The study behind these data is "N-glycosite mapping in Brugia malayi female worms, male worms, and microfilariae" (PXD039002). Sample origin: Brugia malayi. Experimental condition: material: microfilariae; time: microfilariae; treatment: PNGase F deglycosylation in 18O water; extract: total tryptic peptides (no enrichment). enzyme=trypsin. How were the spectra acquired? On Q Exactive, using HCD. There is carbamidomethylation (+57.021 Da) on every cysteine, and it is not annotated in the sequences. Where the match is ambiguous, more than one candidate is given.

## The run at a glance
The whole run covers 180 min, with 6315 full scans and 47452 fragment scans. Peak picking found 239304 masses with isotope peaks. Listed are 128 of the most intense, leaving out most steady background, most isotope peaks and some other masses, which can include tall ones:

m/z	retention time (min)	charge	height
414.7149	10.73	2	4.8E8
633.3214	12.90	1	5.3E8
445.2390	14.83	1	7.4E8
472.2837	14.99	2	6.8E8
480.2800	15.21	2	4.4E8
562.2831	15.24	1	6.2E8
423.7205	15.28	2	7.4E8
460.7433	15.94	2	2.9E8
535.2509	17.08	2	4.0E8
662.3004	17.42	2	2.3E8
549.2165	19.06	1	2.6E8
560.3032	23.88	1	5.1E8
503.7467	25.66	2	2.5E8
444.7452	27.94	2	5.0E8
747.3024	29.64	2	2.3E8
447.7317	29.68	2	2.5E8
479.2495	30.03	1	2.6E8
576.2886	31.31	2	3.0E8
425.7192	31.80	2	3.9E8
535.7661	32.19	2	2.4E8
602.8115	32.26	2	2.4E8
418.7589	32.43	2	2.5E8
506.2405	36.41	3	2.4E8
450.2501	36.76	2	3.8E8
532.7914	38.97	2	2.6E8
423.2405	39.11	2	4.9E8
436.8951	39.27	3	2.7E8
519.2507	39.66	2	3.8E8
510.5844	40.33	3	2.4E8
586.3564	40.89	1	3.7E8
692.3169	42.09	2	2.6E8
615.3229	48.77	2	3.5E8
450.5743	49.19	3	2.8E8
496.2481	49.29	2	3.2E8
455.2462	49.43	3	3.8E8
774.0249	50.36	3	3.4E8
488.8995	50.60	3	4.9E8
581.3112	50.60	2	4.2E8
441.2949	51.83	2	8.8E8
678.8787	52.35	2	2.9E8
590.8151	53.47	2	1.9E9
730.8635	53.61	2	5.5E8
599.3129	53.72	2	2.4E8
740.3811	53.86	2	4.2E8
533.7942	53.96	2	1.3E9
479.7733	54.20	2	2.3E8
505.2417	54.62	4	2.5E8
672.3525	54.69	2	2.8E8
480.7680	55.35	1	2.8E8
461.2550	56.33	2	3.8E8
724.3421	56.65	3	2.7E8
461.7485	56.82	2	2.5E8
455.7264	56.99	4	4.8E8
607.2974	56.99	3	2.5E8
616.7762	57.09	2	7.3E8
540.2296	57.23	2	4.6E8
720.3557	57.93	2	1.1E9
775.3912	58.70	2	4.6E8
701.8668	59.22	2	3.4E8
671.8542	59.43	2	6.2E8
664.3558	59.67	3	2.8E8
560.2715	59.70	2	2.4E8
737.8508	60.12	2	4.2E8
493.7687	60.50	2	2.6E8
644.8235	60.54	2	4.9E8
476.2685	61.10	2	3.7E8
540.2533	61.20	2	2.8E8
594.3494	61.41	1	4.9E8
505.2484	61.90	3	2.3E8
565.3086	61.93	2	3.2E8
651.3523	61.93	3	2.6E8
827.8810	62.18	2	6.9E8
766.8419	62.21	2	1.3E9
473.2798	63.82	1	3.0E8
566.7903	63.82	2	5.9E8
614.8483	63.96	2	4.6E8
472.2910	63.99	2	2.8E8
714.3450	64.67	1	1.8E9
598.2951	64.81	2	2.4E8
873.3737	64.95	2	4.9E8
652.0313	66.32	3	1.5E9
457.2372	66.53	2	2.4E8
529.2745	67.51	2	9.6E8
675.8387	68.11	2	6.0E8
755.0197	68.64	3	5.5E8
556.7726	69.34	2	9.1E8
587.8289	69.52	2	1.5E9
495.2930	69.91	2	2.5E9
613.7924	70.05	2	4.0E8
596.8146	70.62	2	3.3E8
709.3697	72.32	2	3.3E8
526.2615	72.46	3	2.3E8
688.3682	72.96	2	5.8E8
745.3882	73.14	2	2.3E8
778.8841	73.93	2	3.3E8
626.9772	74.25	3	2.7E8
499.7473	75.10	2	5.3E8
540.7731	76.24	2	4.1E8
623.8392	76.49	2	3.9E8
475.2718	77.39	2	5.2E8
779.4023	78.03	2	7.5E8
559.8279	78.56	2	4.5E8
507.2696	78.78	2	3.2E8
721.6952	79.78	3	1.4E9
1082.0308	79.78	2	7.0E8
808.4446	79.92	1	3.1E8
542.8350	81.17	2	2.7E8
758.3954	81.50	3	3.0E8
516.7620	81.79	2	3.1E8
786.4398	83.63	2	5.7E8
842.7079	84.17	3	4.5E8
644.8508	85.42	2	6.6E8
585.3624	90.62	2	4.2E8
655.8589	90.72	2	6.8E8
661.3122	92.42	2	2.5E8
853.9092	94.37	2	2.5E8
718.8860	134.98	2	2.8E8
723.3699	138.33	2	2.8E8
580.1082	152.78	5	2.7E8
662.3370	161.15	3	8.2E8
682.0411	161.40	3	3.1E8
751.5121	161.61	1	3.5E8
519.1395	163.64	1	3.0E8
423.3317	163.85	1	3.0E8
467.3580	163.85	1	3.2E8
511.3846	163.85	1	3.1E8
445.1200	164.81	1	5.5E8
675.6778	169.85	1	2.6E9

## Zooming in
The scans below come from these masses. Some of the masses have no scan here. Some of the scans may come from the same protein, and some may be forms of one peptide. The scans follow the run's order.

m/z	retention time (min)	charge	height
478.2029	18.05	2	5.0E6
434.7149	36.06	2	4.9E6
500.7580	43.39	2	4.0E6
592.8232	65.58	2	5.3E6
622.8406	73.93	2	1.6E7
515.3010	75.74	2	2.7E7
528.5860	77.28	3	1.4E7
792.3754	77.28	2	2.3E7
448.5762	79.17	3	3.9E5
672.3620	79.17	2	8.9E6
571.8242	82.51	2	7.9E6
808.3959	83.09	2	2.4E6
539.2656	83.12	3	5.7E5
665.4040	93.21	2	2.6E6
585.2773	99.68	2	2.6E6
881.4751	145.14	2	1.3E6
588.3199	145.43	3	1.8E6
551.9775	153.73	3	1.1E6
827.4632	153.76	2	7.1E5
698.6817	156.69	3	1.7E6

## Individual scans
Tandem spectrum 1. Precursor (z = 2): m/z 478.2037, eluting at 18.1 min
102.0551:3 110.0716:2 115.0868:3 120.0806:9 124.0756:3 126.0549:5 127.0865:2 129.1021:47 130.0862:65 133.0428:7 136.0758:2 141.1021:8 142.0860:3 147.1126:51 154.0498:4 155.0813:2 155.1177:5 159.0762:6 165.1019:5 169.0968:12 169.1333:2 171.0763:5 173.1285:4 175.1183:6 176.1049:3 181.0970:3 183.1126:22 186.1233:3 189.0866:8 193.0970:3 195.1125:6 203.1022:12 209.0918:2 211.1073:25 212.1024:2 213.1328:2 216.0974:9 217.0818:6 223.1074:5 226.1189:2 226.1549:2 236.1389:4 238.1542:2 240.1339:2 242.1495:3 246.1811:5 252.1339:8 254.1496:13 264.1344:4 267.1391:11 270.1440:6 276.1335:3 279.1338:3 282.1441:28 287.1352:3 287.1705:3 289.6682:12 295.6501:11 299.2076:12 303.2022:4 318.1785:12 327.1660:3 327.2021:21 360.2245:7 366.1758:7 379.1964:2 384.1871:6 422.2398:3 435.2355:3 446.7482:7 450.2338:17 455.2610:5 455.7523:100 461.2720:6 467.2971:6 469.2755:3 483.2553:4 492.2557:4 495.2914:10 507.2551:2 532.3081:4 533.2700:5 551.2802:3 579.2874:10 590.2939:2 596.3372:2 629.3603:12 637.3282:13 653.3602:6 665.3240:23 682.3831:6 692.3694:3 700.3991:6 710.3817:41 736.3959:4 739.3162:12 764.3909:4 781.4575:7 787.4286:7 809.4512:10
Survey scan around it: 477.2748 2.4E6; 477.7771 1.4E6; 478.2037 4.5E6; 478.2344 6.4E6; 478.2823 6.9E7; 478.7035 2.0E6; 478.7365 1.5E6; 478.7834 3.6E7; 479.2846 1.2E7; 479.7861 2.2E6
What it could be:
1) SECSGPYR (prob. 0.90)
Matched peaks: imm(E) 102.0551; imm(C(cam)) 133.0428; imm(Y) 136.0758; y1 175.1183; a2 189.0866; b2 217.0818; y3 435.2355; y4 492.2557; y5 579.2874; y6 739.3162

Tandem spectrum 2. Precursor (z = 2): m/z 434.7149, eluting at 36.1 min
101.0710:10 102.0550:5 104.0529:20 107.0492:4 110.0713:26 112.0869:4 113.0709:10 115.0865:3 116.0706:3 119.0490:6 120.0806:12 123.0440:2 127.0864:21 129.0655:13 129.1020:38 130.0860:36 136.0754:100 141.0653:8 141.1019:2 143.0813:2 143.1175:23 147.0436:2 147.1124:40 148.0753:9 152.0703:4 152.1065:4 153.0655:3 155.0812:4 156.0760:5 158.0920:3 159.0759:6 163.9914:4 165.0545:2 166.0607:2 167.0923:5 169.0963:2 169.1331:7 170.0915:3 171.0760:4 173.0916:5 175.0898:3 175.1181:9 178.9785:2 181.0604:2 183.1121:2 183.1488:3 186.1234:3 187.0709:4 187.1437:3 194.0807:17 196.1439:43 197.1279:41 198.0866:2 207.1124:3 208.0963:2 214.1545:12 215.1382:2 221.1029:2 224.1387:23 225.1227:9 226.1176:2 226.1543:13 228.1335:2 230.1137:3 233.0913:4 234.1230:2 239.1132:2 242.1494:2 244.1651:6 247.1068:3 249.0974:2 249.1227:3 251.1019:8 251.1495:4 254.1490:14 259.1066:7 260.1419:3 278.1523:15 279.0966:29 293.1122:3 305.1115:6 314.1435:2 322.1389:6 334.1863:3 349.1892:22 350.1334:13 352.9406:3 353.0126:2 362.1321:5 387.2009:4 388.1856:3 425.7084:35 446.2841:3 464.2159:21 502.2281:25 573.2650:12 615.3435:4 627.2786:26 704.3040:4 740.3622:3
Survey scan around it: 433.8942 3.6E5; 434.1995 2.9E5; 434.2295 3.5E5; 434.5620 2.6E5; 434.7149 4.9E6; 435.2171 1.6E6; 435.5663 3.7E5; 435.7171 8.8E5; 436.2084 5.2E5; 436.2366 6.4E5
What it could be:
1) QLYDAMK (prob. 0.99)
Matched peaks: a1 101.0710; imm(M) 104.0529; y1-H2O 129.1020; y1-NH3 130.0860; imm(Y) 136.0754; y1 147.1124; int. DA-CO 159.0759; int. DA 187.0709; a2 214.1545; b2-H2O 224.1387; b2-NH3 225.1227; b2 242.1494; int. YD-CO 251.1019; y2-H2O 260.1419; y2 278.1523; int. YD 279.0966; y5++ 314.1435; y3 349.1892; int. YDA 350.1334; b3-H2O 387.2009; b3-NH3 388.1856; precursor-H2O++ 425.7084; y4 464.2159; b4-H2O 502.2281; b5-H2O 573.2650; y5 627.2786; b6-H2O 704.3040; y6 740.3622

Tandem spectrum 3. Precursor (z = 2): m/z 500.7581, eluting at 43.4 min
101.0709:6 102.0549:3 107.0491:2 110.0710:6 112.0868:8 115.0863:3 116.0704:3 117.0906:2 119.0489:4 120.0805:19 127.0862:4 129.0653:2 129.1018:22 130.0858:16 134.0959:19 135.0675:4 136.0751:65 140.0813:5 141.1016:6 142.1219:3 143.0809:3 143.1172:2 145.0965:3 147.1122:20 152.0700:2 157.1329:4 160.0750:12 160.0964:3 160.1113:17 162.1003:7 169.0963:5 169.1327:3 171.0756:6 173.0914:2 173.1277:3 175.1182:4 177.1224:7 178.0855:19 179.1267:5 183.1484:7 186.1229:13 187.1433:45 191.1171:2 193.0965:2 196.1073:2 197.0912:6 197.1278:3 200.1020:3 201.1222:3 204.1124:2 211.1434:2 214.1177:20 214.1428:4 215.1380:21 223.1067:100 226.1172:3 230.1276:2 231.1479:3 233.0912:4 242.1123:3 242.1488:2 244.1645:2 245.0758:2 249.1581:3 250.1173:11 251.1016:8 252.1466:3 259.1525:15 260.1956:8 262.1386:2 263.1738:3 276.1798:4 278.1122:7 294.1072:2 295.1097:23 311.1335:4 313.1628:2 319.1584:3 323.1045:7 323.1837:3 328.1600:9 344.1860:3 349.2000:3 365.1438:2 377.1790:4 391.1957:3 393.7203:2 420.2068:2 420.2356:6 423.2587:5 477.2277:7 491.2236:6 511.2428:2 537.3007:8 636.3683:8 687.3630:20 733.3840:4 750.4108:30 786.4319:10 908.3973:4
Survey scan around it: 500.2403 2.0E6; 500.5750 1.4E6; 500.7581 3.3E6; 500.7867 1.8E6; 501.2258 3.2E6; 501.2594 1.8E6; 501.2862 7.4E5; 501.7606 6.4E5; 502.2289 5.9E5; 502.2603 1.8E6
What it could be:
1) SYNVNYLK (prob. 0.99)
Matched peaks: y1-H2O 129.1018; y1-NH3 130.0858; imm(Y) 136.0751; y1 147.1122; a2 223.1067; b2-H2O 233.0912; b2 251.1016; y2 260.1956; int. NVN 328.1600; b3 365.1438; int. YNV 377.1790; int. NYL 391.1957; y3 423.2587; int. YNVN 491.2236; y4 537.3007; y5 636.3683; y6-NH3 733.3840; y6 750.4108

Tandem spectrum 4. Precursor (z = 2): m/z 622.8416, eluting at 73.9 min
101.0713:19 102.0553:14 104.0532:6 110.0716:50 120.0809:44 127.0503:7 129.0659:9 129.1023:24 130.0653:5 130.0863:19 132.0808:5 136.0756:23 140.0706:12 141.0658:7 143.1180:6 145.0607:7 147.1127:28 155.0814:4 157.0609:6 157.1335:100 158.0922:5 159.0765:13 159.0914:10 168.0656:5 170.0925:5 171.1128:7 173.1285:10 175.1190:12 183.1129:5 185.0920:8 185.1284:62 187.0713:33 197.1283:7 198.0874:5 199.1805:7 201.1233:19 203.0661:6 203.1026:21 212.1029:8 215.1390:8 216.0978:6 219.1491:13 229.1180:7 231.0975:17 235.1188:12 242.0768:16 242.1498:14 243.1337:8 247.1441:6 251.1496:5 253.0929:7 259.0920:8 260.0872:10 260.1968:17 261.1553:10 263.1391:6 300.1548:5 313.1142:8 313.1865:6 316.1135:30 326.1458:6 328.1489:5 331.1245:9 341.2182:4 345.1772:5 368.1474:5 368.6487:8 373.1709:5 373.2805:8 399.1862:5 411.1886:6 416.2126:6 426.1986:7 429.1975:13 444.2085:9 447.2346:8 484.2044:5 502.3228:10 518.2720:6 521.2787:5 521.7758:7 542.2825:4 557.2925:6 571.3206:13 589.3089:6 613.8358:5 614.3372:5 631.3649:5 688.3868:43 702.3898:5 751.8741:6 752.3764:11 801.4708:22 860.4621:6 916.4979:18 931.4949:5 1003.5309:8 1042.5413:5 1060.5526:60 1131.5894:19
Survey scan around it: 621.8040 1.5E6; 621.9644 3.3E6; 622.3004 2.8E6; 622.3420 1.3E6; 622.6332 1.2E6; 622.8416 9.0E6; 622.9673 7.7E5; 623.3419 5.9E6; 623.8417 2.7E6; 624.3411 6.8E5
What it could be:
1) LAGSDIGEELLK (prob. 0.99)
Matched peaks: imm(E) 102.0553; y1-H2O 129.1023; y1-NH3 130.0863; y1 147.1127; a2 157.1335; b2 185.1284; int. AGS-H2O 198.0874; int. AGS 216.0978; int. GSD-H2O 242.0768; b3 242.1498; int. GSD 260.0872; y2 260.1968; int. IGE 300.1548; int. GEE 316.1135; int. AGSD 331.1245; int. GSDI 373.1709; y3 373.2805; a5 416.2126; b5-H2O 426.1986; int. IGEE 429.1975; b5 444.2085; y4 502.3228; y10-H2O++ 521.7758; b6 557.2925; precursor-H2O++ 613.8358; precursor-H2O++ isotope 614.3372; y5 631.3649; y6 688.3868; y7 801.4708; y8 916.4979; y9 1003.5309; y10-H2O 1042.5413; y10 1060.5526; y11 1131.5894

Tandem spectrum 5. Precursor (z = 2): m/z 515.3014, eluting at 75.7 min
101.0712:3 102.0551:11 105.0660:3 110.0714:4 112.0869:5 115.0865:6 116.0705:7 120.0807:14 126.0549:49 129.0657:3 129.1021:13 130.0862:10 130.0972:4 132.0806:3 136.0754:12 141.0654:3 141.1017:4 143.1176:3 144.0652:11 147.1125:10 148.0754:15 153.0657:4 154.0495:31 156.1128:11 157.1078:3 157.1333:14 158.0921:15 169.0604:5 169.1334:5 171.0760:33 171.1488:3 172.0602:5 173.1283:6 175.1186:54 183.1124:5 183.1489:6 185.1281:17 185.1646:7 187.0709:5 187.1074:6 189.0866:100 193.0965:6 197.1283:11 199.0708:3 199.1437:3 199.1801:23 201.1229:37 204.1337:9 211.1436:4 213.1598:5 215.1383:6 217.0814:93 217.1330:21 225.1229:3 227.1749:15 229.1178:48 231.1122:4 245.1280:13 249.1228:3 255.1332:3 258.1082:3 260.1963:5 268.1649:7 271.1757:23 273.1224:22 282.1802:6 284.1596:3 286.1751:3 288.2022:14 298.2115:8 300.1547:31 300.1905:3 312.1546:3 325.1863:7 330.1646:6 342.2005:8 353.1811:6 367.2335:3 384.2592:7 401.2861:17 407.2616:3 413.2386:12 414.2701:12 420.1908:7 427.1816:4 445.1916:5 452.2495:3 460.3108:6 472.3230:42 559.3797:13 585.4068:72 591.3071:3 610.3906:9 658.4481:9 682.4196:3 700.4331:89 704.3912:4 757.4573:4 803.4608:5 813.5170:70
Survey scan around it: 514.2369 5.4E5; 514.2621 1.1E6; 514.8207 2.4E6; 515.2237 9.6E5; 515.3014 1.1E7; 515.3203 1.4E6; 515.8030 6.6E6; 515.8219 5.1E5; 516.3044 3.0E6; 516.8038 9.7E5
What it could be:
1) SEIDLALIR (prob. 0.99)
Matched peaks: imm(E) 102.0551; imm(R-NH3) 112.0869; y1-H2O 157.1078; int. LA-CO 157.1333; y1-NH3 158.0921; y1 175.1186; int. LA 185.1281; a2 189.0866; b2-H2O 199.0708; int. LI-CO 199.1801; int. ID-CO 201.1229; b2 217.0814; int. LI 227.1749; int. ID 229.1178; y2-NH3 271.1757; y2 288.2022; int. LAL 298.2115; int. DLA 300.1547; b3-H2O 312.1546; b3 330.1646; int. IDL 342.2005; y3-NH3 384.2592; y3 401.2861; y7++ 407.2616; int. IDLA 413.2386; b4-H2O 427.1816; b4 445.1916; y4 472.3230; y5 585.4068; y6-H2O 682.4196; y6 700.4331; y7 813.5170

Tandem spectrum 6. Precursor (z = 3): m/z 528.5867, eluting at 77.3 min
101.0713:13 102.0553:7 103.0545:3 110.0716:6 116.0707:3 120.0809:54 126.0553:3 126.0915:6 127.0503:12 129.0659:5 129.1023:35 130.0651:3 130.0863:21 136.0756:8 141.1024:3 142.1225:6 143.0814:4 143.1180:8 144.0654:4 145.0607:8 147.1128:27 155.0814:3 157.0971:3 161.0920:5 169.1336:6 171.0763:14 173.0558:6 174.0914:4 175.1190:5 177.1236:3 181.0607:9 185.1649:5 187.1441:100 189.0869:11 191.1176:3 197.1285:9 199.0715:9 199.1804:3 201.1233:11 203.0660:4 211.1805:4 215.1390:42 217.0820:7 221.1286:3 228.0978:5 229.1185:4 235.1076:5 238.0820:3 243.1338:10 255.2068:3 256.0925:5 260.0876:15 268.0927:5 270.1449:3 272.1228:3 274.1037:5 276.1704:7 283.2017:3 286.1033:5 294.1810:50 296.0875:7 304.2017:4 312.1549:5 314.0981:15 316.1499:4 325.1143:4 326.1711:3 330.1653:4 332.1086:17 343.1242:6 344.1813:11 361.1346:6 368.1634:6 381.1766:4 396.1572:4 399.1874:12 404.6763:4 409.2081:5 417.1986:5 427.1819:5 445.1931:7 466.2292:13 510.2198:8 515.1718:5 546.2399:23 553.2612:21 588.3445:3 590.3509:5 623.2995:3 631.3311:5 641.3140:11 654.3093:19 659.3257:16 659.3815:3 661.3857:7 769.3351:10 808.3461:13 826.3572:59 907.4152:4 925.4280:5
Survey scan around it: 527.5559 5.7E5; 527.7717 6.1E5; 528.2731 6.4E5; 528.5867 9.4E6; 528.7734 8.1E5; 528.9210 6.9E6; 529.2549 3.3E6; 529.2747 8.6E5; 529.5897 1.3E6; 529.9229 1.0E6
What it could be:
1) TLESDIVGDTSGDFK (prob. 0.99)
Matched peaks: imm(E) 102.0553; imm(F) 120.0809; int. SG-H2O 127.0503; y1-H2O 129.1023; y1-NH3 130.0863; int. SG 145.0607; y1 147.1128; int. VG 157.0971; int. TS-CO 161.0920; int. TS-H2O 171.0763; int. GD 173.0558; a2 187.1441; int. TS 189.0869; b2-H2O 197.1285; int. ES-H2O 199.0715; int. DI-CO 201.1233; int. SD 203.0660; b2 215.1390; int. ES 217.0820; int. DI 229.1185; int. LE 243.1338; int. GDT-H2O 256.0925; int. SGD 260.0876; int. VGD 272.1228; int. GDT 274.1037; y2-H2O 276.1704; y2 294.1810; int. LES-H2O 312.1549; int. ESD-H2O 314.0981; int. SDI 316.1499; b3-H2O 326.1711; int. LES 330.1653; int. ESD 332.1086; b3 344.1813; int. GDTS 361.1346; y8-H2O++ 404.6763; y3 409.2081; int. LESD 445.1931; y4 466.2292; b5 546.2399; y5 553.2612; a6 631.3311; b6-H2O 641.3140; y6 654.3093; b6 659.3257; y7 769.3351; y8-H2O 808.3461; y8 826.3572; y9-H2O 907.4152; y9 925.4280

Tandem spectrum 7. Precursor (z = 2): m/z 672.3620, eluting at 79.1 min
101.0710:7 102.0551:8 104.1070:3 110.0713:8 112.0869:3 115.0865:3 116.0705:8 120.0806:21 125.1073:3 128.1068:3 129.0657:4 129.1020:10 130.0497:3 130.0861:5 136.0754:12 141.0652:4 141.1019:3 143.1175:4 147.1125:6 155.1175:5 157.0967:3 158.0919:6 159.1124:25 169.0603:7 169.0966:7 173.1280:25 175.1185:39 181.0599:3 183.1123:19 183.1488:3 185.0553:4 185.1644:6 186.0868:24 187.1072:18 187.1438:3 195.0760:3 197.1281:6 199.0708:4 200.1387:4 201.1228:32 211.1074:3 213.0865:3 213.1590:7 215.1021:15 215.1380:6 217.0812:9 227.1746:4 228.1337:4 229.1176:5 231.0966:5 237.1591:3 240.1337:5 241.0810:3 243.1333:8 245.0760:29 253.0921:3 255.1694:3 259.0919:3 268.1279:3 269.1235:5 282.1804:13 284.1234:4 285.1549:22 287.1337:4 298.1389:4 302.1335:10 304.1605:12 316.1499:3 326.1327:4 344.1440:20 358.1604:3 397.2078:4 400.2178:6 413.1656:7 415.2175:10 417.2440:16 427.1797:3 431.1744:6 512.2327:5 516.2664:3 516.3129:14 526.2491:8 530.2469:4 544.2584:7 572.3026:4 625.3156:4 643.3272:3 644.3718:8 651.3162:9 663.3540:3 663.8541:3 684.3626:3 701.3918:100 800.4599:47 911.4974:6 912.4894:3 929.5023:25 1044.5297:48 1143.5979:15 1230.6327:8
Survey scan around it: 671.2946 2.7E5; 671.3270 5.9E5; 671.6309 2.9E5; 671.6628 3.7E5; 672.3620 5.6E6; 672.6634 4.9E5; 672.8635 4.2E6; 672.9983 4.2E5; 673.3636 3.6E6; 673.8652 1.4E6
What it could be:
1) LSVDEVGQVLER (prob. 0.99)
Matched peaks: imm(Q) 101.0710; imm(E) 102.0551; imm(R-NH3) 112.0869; int. VG-CO 129.1020; int. VG 157.0967; y1-NH3 158.0919; int. SV-CO 159.1124; int. SV-H2O 169.0966; a2 173.1280; y1 175.1185; b2-H2O 183.1123; int. VL-CO 185.1644; int. GQ 186.0868; int. SV 187.1072; int. QV-CO 200.1387; b2 201.1228; int. EV-H2O 211.1074; int. VL 213.1590; int. VD 215.1021; int. LE-CO 215.1380; int. DE-CO 217.0812; int. QV 228.1337; int. EV 229.1176; int. LE 243.1333; int. DE 245.0760; b3-H2O 282.1804; int. SVD-H2O 284.1234; int. VGQ 285.1549; y2-NH3 287.1337; int. SVD 302.1335; y2 304.1605; int. VDE-H2O 326.1327; int. VDE 344.1440; b4-H2O 397.2078; y3-NH3 400.2178; b4 415.2175; y3 417.2440; int. SVDE 431.1744; a5 516.2664; y4 516.3129; b5-H2O 526.2491; b5 544.2584; y10++ 572.3026; b6-H2O 625.3156; b6 643.3272; y5 644.3718; precursor-H2O++ 663.3540; precursor-H2O++ isotope 663.8541; y6-NH3 684.3626; y6 701.3918; y7 800.4599; y8-H2O 911.4974; y8 929.5023; y9 1044.5297; y10 1143.5979; y11 1230.6327

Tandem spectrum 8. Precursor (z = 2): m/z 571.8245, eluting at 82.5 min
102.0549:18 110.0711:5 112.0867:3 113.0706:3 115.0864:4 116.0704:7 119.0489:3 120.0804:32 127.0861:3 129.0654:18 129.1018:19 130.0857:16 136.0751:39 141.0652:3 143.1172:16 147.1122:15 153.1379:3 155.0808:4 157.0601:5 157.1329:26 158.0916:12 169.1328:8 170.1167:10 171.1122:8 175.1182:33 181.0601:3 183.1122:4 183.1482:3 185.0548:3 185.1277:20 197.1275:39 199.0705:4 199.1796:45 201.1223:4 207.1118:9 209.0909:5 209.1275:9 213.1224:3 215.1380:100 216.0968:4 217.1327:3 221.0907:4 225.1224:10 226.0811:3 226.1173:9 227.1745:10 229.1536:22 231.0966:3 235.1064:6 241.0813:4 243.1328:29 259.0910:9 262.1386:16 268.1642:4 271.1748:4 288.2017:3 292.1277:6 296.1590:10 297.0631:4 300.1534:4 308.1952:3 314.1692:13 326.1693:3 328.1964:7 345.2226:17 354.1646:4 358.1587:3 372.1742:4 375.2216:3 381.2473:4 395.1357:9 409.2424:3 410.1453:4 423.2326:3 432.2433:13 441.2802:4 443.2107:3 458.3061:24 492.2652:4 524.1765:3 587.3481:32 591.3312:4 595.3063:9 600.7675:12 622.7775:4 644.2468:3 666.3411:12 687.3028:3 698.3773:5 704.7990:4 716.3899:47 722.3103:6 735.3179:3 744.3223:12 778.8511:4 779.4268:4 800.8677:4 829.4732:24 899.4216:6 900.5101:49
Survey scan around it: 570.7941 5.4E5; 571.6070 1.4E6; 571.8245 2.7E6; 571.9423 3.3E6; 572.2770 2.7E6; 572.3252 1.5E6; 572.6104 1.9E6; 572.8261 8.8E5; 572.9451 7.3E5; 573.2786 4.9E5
What it could be:
1) EIALEELGIR (prob. 0.99)
Matched peaks: a1 102.0549; imm(R-NH3) 112.0867; int. LG-CO 143.1172; int. IA-CO 157.1329; y1-NH3 158.0916; int. LG 171.1122; y1 175.1182; int. IA 185.1277; a2 215.1380; b2-H2O 225.1224; int. EE-CO 231.0966; int. EE-H2O 241.0813; b2 243.1328; int. EE 259.0910; y2-NH3 271.1748; y2 288.2017; b3-H2O 296.1590; int. ELG 300.1534; b3 314.1692; y3-NH3 328.1964; y3 345.2226; int. LEE-H2O 354.1646; int. LEE 372.1742; b4-H2O 409.2424; y4-NH3 441.2802; int. ALEE 443.2107; y4 458.3061; y5 587.3481; y6-H2O 698.3773; y6 716.3899; y7 829.4732; y8 900.5101

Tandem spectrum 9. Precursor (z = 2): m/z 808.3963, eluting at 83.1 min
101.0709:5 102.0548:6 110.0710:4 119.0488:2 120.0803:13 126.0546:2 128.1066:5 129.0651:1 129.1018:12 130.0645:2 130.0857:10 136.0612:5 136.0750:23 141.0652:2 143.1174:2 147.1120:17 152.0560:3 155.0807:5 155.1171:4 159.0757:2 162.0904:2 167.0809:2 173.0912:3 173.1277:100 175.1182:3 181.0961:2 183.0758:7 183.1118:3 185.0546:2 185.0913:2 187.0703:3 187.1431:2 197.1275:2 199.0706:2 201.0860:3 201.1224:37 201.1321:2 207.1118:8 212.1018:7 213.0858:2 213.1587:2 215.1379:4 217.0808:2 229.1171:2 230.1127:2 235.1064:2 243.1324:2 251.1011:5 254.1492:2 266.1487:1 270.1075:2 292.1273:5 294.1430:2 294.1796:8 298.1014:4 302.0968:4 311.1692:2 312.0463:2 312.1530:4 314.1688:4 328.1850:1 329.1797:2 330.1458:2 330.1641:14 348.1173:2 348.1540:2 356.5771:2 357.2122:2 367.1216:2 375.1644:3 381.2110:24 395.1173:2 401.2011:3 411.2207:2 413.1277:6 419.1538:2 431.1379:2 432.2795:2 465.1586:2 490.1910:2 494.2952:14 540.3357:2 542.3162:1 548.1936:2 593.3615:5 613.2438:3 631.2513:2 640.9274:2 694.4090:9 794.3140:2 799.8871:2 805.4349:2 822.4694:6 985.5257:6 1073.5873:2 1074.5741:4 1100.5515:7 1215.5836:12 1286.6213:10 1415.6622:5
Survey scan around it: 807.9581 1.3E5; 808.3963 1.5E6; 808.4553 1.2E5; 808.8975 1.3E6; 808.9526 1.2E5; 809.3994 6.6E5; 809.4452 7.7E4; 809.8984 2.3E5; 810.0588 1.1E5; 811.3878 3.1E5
What it could be:
1) SLEADDYQTVISFK (prob. 0.99)
Matched peaks: imm(Q) 101.0709; imm(E) 102.0548; imm(F) 120.0803; y1-H2O 129.1018; y1-NH3 130.0857; imm(Y) 136.0750; y1 147.1120; int. AD-CO 159.0757; int. EA-CO 173.0912; a2 173.1277; int. EA-H2O 183.0758; b2-H2O 183.1118; int. AD 187.0703; int. EA 201.0860; b2 201.1224; int. SF-CO 207.1118; int. QT-H2O 212.1018; int. VI 213.1587; int. LE-CO 215.1379; int. QT 230.1127; int. SF 235.1064; int. LE 243.1324; int. YQ 292.1273; y2 294.1796; int. ADD 302.0968; int. QTV-H2O 311.1692; b3-H2O 312.1530; int. LEA 314.1688; int. QTV 329.1797; b3 330.1641; y3 381.2110; b4 401.2011; int. EADD 431.1379; int. ADDY 465.1586; y4 494.2952; y5 593.3615; b6-H2O 613.2438; b6 631.2513; y6 694.4090; b7 794.3140; y7-NH3 805.4349; y7 822.4694; y8 985.5257; y9 1100.5515; y10 1215.5836; y11 1286.6213; y12 1415.6622

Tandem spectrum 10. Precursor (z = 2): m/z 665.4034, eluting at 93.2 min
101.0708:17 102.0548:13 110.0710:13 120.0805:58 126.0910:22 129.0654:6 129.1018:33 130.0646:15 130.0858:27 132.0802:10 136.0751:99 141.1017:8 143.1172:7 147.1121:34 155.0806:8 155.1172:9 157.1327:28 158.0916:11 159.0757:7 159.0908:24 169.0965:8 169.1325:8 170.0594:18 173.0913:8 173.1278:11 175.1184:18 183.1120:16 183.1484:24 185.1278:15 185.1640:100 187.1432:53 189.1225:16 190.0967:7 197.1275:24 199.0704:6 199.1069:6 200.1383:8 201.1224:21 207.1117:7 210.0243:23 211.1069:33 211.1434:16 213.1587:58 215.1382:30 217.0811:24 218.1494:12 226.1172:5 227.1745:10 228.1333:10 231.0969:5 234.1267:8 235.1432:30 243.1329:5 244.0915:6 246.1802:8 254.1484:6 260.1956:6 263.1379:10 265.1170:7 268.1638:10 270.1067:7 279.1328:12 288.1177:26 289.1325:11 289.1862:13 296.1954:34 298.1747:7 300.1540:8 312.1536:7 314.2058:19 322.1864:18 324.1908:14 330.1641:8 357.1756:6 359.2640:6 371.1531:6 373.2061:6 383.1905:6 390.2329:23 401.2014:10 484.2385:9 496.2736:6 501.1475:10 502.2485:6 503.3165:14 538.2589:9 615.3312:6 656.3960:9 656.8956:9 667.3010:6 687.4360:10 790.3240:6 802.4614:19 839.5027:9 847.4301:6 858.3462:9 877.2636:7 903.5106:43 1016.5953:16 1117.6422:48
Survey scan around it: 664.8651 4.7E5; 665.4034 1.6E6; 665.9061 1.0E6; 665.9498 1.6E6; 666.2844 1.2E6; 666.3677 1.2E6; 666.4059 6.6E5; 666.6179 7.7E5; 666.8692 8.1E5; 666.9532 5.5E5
What it could be:
1) IVTLTDAILTAAK (prob. 0.99)
Matched peaks: y1-H2O 129.1018; y1-NH3 130.0858; y1 147.1121; a2 185.1640; y2-H2O 200.1383; y2-NH3 201.1224; b2 213.1587; y2 218.1494; int. TDA-H2O 270.1067; int. TDA 288.1177; y3 289.1862; b3-H2O 296.1954; int. DAI 300.1540; int. LTD-H2O 312.1536; b3 314.2058; int. LTD 330.1641; y4-NH3 373.2061; y4 390.2329; int. LTDA 401.2014; y5 503.3165; precursor-H2O++ 656.3960; precursor-H2O++ isotope 656.8956; y7 687.4360; y8 802.4614; y9 903.5106; y10 1016.5953; y11 1117.6422

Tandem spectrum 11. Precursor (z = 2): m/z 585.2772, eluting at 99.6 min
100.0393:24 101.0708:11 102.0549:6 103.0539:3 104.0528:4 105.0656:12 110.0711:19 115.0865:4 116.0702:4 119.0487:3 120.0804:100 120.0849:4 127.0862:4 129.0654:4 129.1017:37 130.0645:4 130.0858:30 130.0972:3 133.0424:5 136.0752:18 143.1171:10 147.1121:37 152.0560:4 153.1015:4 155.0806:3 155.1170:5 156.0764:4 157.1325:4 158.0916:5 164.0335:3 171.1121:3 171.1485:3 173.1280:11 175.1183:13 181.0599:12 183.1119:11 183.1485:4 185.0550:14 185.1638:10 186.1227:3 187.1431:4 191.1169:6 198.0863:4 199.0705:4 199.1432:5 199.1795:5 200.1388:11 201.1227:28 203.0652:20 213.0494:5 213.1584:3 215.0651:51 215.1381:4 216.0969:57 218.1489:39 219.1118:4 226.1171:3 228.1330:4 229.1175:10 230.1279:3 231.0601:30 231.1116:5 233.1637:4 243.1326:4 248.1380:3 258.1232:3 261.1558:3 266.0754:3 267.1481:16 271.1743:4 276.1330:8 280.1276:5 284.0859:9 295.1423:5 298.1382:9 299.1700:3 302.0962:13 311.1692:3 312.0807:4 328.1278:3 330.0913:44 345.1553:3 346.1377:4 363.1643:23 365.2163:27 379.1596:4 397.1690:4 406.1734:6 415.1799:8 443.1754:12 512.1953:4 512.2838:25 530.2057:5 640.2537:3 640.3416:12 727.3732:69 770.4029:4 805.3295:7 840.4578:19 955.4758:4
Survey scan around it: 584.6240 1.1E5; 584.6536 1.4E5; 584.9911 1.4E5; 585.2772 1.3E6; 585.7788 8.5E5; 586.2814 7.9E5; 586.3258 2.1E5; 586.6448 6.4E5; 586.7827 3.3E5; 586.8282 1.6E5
What it could be:
1) (ac)-GDDLSQFFAK (prob. 0.99)
Matched peaks: b1 100.0393; imm(Q) 101.0708; imm(F) 120.0804; y1-H2O 129.1017; y1-NH3 130.0858; y1 147.1121; int. FA-CO 191.1169; int. SQ-H2O 198.0863; y2-H2O 200.1388; y2-NH3 201.1227; int. DD-CO 203.0652; b2 215.0651; int. SQ 216.0969; y2 218.1489; int. FA 219.1118; int. DL 229.1175; int. DD 231.0601; int. QF-CO 248.1380; int. FF-CO 267.1481; int. QF 276.1330; int. FF 295.1423; a3 302.0962; b3-H2O 312.0807; b3 330.0913; int. SQF-H2O 345.1553; int. SQF 363.1643; y3 365.2163; a4 415.1799; b4 443.1754; b5-H2O 512.1953; y4 512.2838; b5 530.2057; b6-H2O 640.2537; y5 640.3416; y6 727.3732; b7 805.3295; y7 840.4578; y8 955.4758

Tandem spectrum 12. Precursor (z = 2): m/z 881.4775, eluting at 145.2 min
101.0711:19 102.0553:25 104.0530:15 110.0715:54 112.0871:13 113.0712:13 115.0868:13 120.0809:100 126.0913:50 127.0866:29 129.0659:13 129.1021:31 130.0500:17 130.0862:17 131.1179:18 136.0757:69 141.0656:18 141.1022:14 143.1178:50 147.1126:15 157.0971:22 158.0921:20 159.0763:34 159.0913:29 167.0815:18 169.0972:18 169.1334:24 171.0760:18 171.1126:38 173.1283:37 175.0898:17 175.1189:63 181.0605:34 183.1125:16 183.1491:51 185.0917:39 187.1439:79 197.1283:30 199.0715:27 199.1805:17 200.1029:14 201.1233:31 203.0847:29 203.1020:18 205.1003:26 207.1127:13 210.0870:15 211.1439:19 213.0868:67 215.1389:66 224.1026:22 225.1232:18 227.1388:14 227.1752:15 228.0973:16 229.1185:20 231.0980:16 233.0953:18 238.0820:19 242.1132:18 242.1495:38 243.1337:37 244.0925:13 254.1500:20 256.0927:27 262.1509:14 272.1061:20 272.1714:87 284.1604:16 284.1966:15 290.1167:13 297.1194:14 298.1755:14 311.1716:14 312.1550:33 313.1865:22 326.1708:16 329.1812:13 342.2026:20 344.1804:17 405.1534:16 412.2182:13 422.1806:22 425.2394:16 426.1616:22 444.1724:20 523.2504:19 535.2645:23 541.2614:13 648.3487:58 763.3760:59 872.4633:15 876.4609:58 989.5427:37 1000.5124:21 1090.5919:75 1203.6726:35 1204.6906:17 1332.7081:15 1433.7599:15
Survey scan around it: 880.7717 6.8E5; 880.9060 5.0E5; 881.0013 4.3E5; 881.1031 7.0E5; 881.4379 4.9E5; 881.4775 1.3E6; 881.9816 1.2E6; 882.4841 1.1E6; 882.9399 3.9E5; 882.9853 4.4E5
What it could be:
1) GLGTTEITLIDILCSR (prob. 0.99)
Matched peaks: imm(E) 102.0553; imm(R-NH3) 112.0871; a2 143.1178; y1-NH3 158.0921; b2 171.1126; y1 175.1189; y2 262.1509; b4-H2O 311.1716; int. TEI-H2O 326.1708; b4 329.1812; int. LID 342.2026; int. TEI 344.1804; y3-NH3 405.1534; b5-H2O 412.2182; y3 422.1806; y4 535.2645; b6-H2O 541.2614; y5 648.3487; y6 763.3760; precursor-H2O++ 872.4633; y7 876.4609; y8 989.5427; y9 1090.5919; y10 1203.6726; y11 1332.7081; y12 1433.7599

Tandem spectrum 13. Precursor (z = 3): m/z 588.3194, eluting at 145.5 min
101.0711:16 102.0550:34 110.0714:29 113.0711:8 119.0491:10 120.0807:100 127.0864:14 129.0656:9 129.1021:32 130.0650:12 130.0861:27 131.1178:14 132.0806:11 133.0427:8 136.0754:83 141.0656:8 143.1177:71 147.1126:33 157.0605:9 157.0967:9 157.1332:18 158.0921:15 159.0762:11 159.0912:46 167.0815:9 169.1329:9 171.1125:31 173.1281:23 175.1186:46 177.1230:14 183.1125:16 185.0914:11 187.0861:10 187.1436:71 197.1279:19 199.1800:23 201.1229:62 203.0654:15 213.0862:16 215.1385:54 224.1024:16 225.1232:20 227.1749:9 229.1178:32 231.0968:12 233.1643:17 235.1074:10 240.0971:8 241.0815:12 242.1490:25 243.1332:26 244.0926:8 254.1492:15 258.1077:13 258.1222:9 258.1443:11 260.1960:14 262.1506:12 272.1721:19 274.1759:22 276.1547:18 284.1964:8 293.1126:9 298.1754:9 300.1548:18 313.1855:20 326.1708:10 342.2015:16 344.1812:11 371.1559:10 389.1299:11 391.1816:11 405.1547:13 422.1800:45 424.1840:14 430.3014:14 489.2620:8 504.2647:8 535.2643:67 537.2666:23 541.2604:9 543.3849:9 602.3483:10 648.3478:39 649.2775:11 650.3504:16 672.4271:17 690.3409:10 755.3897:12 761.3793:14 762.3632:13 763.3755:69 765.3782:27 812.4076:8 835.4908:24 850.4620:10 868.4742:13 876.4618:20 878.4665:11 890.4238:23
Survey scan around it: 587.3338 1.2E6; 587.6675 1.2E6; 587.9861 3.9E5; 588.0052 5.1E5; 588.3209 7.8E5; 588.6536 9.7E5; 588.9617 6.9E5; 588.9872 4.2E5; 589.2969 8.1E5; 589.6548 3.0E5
What it could be:
1) GLGTTEITLIDILCSR picked at isotope +1 (prob. 0.99)
Matched peaks: imm(E) 102.0550; imm(C(cam)) 133.0427; a2 143.1177; y1-NH3 158.0921; b2 171.1125; y1 175.1186; y2 262.1506; int. TEI-H2O 326.1708; int. LID 342.2015; int. TEI 344.1812; y3-NH3 405.1547; y3 422.1800; y4 535.2643; b6-H2O 541.2604; y5 648.3478; b8-H2O 755.3897; y6 763.3755; b9-H2O 868.4742; y7 876.4618

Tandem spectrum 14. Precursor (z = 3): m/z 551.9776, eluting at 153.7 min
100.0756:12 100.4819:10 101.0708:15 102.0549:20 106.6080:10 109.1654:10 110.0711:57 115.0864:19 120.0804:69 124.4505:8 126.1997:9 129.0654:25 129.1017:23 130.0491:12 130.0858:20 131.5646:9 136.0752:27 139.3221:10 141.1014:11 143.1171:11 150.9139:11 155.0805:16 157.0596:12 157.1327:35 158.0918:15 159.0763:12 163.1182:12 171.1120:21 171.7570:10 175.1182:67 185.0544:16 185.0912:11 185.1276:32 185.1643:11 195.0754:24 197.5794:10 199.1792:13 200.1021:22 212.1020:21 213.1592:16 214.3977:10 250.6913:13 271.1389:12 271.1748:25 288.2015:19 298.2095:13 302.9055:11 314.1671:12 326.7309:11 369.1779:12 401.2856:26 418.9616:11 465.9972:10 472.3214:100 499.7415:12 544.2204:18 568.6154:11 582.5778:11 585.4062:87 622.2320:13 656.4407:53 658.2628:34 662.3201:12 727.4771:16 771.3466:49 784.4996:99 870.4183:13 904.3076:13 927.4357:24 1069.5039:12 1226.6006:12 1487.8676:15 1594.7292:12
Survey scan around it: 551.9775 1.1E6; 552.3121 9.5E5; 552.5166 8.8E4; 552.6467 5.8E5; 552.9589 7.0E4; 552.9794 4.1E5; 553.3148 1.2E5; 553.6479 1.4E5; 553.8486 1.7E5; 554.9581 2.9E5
What it could be:
1) NPTTEDLVGAAIALLR (prob. 0.98)
Matched peaks: int. GA-CO 101.0708; imm(E) 102.0549; int. GA 129.0654; int. AI-CO 157.1327; y1-NH3 158.0918; y1 175.1182; int. AI 185.1276; int. LV-CO 185.1643; b2-NH3 195.0754; int. GAA 200.1021; b2 212.1020; int. LV 213.1592; y2-NH3 271.1748; y2 288.2015; int. IAL 298.2095; y3 401.2856; y4 472.3214; int. PTTED 544.2204; y5 585.4062; y6 656.4407; b6 658.2628; y7 727.4771; b7 771.3466; y8 784.4996; b8 870.4183; b9 927.4357; b11 1069.5039

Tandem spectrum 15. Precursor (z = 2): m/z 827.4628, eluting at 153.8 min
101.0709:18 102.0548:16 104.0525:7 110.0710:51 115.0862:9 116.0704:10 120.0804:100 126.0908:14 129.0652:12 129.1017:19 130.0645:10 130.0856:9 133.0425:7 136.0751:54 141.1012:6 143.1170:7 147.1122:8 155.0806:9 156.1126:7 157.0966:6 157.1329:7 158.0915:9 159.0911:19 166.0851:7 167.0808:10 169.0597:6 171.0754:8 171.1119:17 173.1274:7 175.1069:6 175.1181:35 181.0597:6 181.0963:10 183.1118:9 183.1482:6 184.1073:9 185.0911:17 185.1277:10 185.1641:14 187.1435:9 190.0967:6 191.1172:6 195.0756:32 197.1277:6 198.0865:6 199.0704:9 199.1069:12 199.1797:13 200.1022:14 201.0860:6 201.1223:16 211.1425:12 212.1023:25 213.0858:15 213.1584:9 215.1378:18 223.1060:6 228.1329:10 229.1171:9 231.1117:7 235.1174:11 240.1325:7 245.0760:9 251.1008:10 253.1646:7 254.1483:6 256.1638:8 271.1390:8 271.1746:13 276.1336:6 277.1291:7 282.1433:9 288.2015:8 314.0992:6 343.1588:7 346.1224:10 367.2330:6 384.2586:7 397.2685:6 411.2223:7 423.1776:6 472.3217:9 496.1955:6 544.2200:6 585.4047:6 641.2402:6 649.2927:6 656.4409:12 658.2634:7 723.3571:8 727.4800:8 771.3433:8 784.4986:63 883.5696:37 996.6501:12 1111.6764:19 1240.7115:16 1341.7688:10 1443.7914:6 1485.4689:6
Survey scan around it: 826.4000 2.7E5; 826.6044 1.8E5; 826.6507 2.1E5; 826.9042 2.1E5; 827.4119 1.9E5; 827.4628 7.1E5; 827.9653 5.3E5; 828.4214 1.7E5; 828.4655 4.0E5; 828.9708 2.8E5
The same neutral mass as scan 14, in a different charge state and at about the same time. The peaks in common include that scan's b7, y1, y2, y4, y5, y6, y7 and y8.
What it could be:
1) NPTTEDLVGAAIALLR (prob. 0.99)
Matched peaks: imm(E) 102.0548; y1-NH3 158.0915; y1 175.1181; a2 184.1073; b2-NH3 195.0756; int. GAA 200.1022; b2 212.1023; int. VGA 228.1329; int. AAI 256.1638; y2-NH3 271.1746; y2 288.2015; int. TED 346.1224; y3-NH3 384.2586; y4 472.3217; int. PTTED 544.2200; y5 585.4047; b6-NH3 641.2402; y6 656.4409; b6 658.2634; y7 727.4800; b7 771.3433; y8 784.4986; y9 883.5696; y10 996.6501; y11 1111.6764; y12 1240.7115; y13 1341.7688

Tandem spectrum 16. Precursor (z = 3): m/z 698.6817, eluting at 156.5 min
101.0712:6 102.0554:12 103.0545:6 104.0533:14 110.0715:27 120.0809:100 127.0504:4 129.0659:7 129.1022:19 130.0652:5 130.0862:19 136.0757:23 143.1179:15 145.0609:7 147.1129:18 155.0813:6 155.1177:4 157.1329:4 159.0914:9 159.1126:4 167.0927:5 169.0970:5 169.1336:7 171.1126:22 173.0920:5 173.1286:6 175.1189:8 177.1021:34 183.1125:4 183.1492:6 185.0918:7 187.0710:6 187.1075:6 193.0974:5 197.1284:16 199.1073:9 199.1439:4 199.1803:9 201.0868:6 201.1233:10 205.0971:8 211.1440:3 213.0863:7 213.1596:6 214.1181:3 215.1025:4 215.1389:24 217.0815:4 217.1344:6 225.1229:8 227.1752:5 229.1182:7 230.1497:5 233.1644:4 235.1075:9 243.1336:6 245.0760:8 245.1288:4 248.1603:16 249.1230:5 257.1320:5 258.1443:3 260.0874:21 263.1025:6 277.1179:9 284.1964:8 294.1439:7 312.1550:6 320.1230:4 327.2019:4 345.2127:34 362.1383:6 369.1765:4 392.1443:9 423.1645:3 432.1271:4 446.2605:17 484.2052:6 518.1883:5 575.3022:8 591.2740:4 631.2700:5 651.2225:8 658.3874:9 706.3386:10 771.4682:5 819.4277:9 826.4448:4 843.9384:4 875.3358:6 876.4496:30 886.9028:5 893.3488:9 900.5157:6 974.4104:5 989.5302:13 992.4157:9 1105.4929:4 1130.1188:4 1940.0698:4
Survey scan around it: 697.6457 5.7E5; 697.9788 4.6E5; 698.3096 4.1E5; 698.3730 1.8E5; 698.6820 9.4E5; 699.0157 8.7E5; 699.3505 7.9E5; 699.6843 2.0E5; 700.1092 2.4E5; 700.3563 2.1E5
What it could be:
1) ELSGDFEDVIIGLMETPTK (prob. 0.99)
Matched peaks: a1 102.0554; imm(M) 104.0533; imm(F) 120.0809; int. SG-H2O 127.0504; y1-H2O 129.1022; y1-NH3 130.0862; int. IG-CO 143.1179; int. SG 145.0609; y1 147.1129; int. IG 171.1126; int. LS-CO 173.1286; int. LS-H2O 183.1125; int. DV-CO 187.1075; int. TP 199.1073; int. II-CO 199.1803; int. LS 201.1233; int. VI 213.1596; int. DV 215.1025; a2 215.1389; int. ED-CO 217.0815; b2-H2O 225.1229; int. II 227.1752; y2-H2O 230.1497; int. DF-CO 235.1075; b2 243.1336; int. ED 245.0760; y2 248.1603; int. FE-CO 249.1230; int. LSG 258.1443; int. SGD 260.0874; int. DF 263.1025; int. FE 277.1179; int. IIG 284.1964; b3-H2O 312.1550; int. GDF 320.1230; y3-H2O 327.2019; y3 345.2127; int. MET 362.1383; b4-H2O 369.1765; int. DFE 392.1443; y4 446.2605; b5-H2O 484.2052; y5 575.3022; b6-H2O 631.2700; y6 706.3386; y7 819.4277; b8-H2O 875.3358; y8 876.4496; b8 893.3488; b9-H2O 974.4104; y9 989.5302; b9 992.4157; b10 1105.4929

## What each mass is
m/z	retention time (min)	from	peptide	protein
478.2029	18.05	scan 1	SECSGPYR	Annexin (A0A4E9F229)
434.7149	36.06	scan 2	QLYDAMK	Annexin (A0A4E9F229)
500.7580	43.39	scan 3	SYNVNYLK	Annexin (A0A4E9F229)
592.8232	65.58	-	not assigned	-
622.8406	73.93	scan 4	LAGSDIGEELLK	bma-dpy-18.2
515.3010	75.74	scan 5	SEIDLALIR	Annexin (A0A4E9F229)
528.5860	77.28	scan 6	TLESDIVGDTSGDFK	Annexin (A0A4E9F229)
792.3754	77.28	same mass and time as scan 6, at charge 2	TLESDIVGDTSGDFK	Annexin (A0A4E9F229)
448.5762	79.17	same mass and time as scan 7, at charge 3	LSVDEVGQVLER	Bm9047 (A0A0K0JXX0)
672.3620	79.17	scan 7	LSVDEVGQVLER	Bm9047 (A0A0K0JXX0)
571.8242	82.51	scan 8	EIALEELGIR	Bm9047 (A0A0K0JXX0)
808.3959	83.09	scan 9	SLEADDYQTVISFK	Bma-ran-2
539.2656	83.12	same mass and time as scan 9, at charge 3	SLEADDYQTVISFK	Bma-ran-2
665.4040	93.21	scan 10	IVTLTDAILTAAK	Bma-ran-2
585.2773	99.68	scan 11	(ac)-GDDLSQFFAK	Bm9047 (A0A0K0JXX0)
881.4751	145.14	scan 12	GLGTTEITLIDILCSR	Annexin (A0A4E9F229)
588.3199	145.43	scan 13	GLGTTEITLIDILCSR picked at isotope +1	Annexin (A0A4E9F229)
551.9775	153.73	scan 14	NPTTEDLVGAAIALLR	bma-dpy-18.2
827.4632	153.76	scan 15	NPTTEDLVGAAIALLR	bma-dpy-18.2
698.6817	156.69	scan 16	ELSGDFEDVIIGLMETPTK	Annexin (A0A4E9F229)

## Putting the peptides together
- Scans 1, 2, 3, 5, 6, 12, 13 and 16: 7 peptides of Annexin (Bm14250, A0A4E9F229). These scans cover residues 72-90, 102-117, 136-150, 164-171, 254-260, 277-285 and 302-309 of its 319 residues.
- Scans 4, 14 and 15: 2 peptides of procollagen-proline 4-dioxygenase (bma-dpy-18.2, A0A1P6BZ71). These scans cover residues 99-110 and 123-138 of its 541 residues.
- Scans 7, 8 and 11: 3 peptides of Bm9047 (Bm9047, A0A0K0JXX0). These scans cover residues 2-11, 25-36 and 80-89 of its 274 residues.
- Scans 9 and 10: 2 peptides of BMA-RAN-2, isoform b (Bma-ran-2, A0A1P6BUG9). These scans cover residues 392-405 and 714-726 of its 819 residues.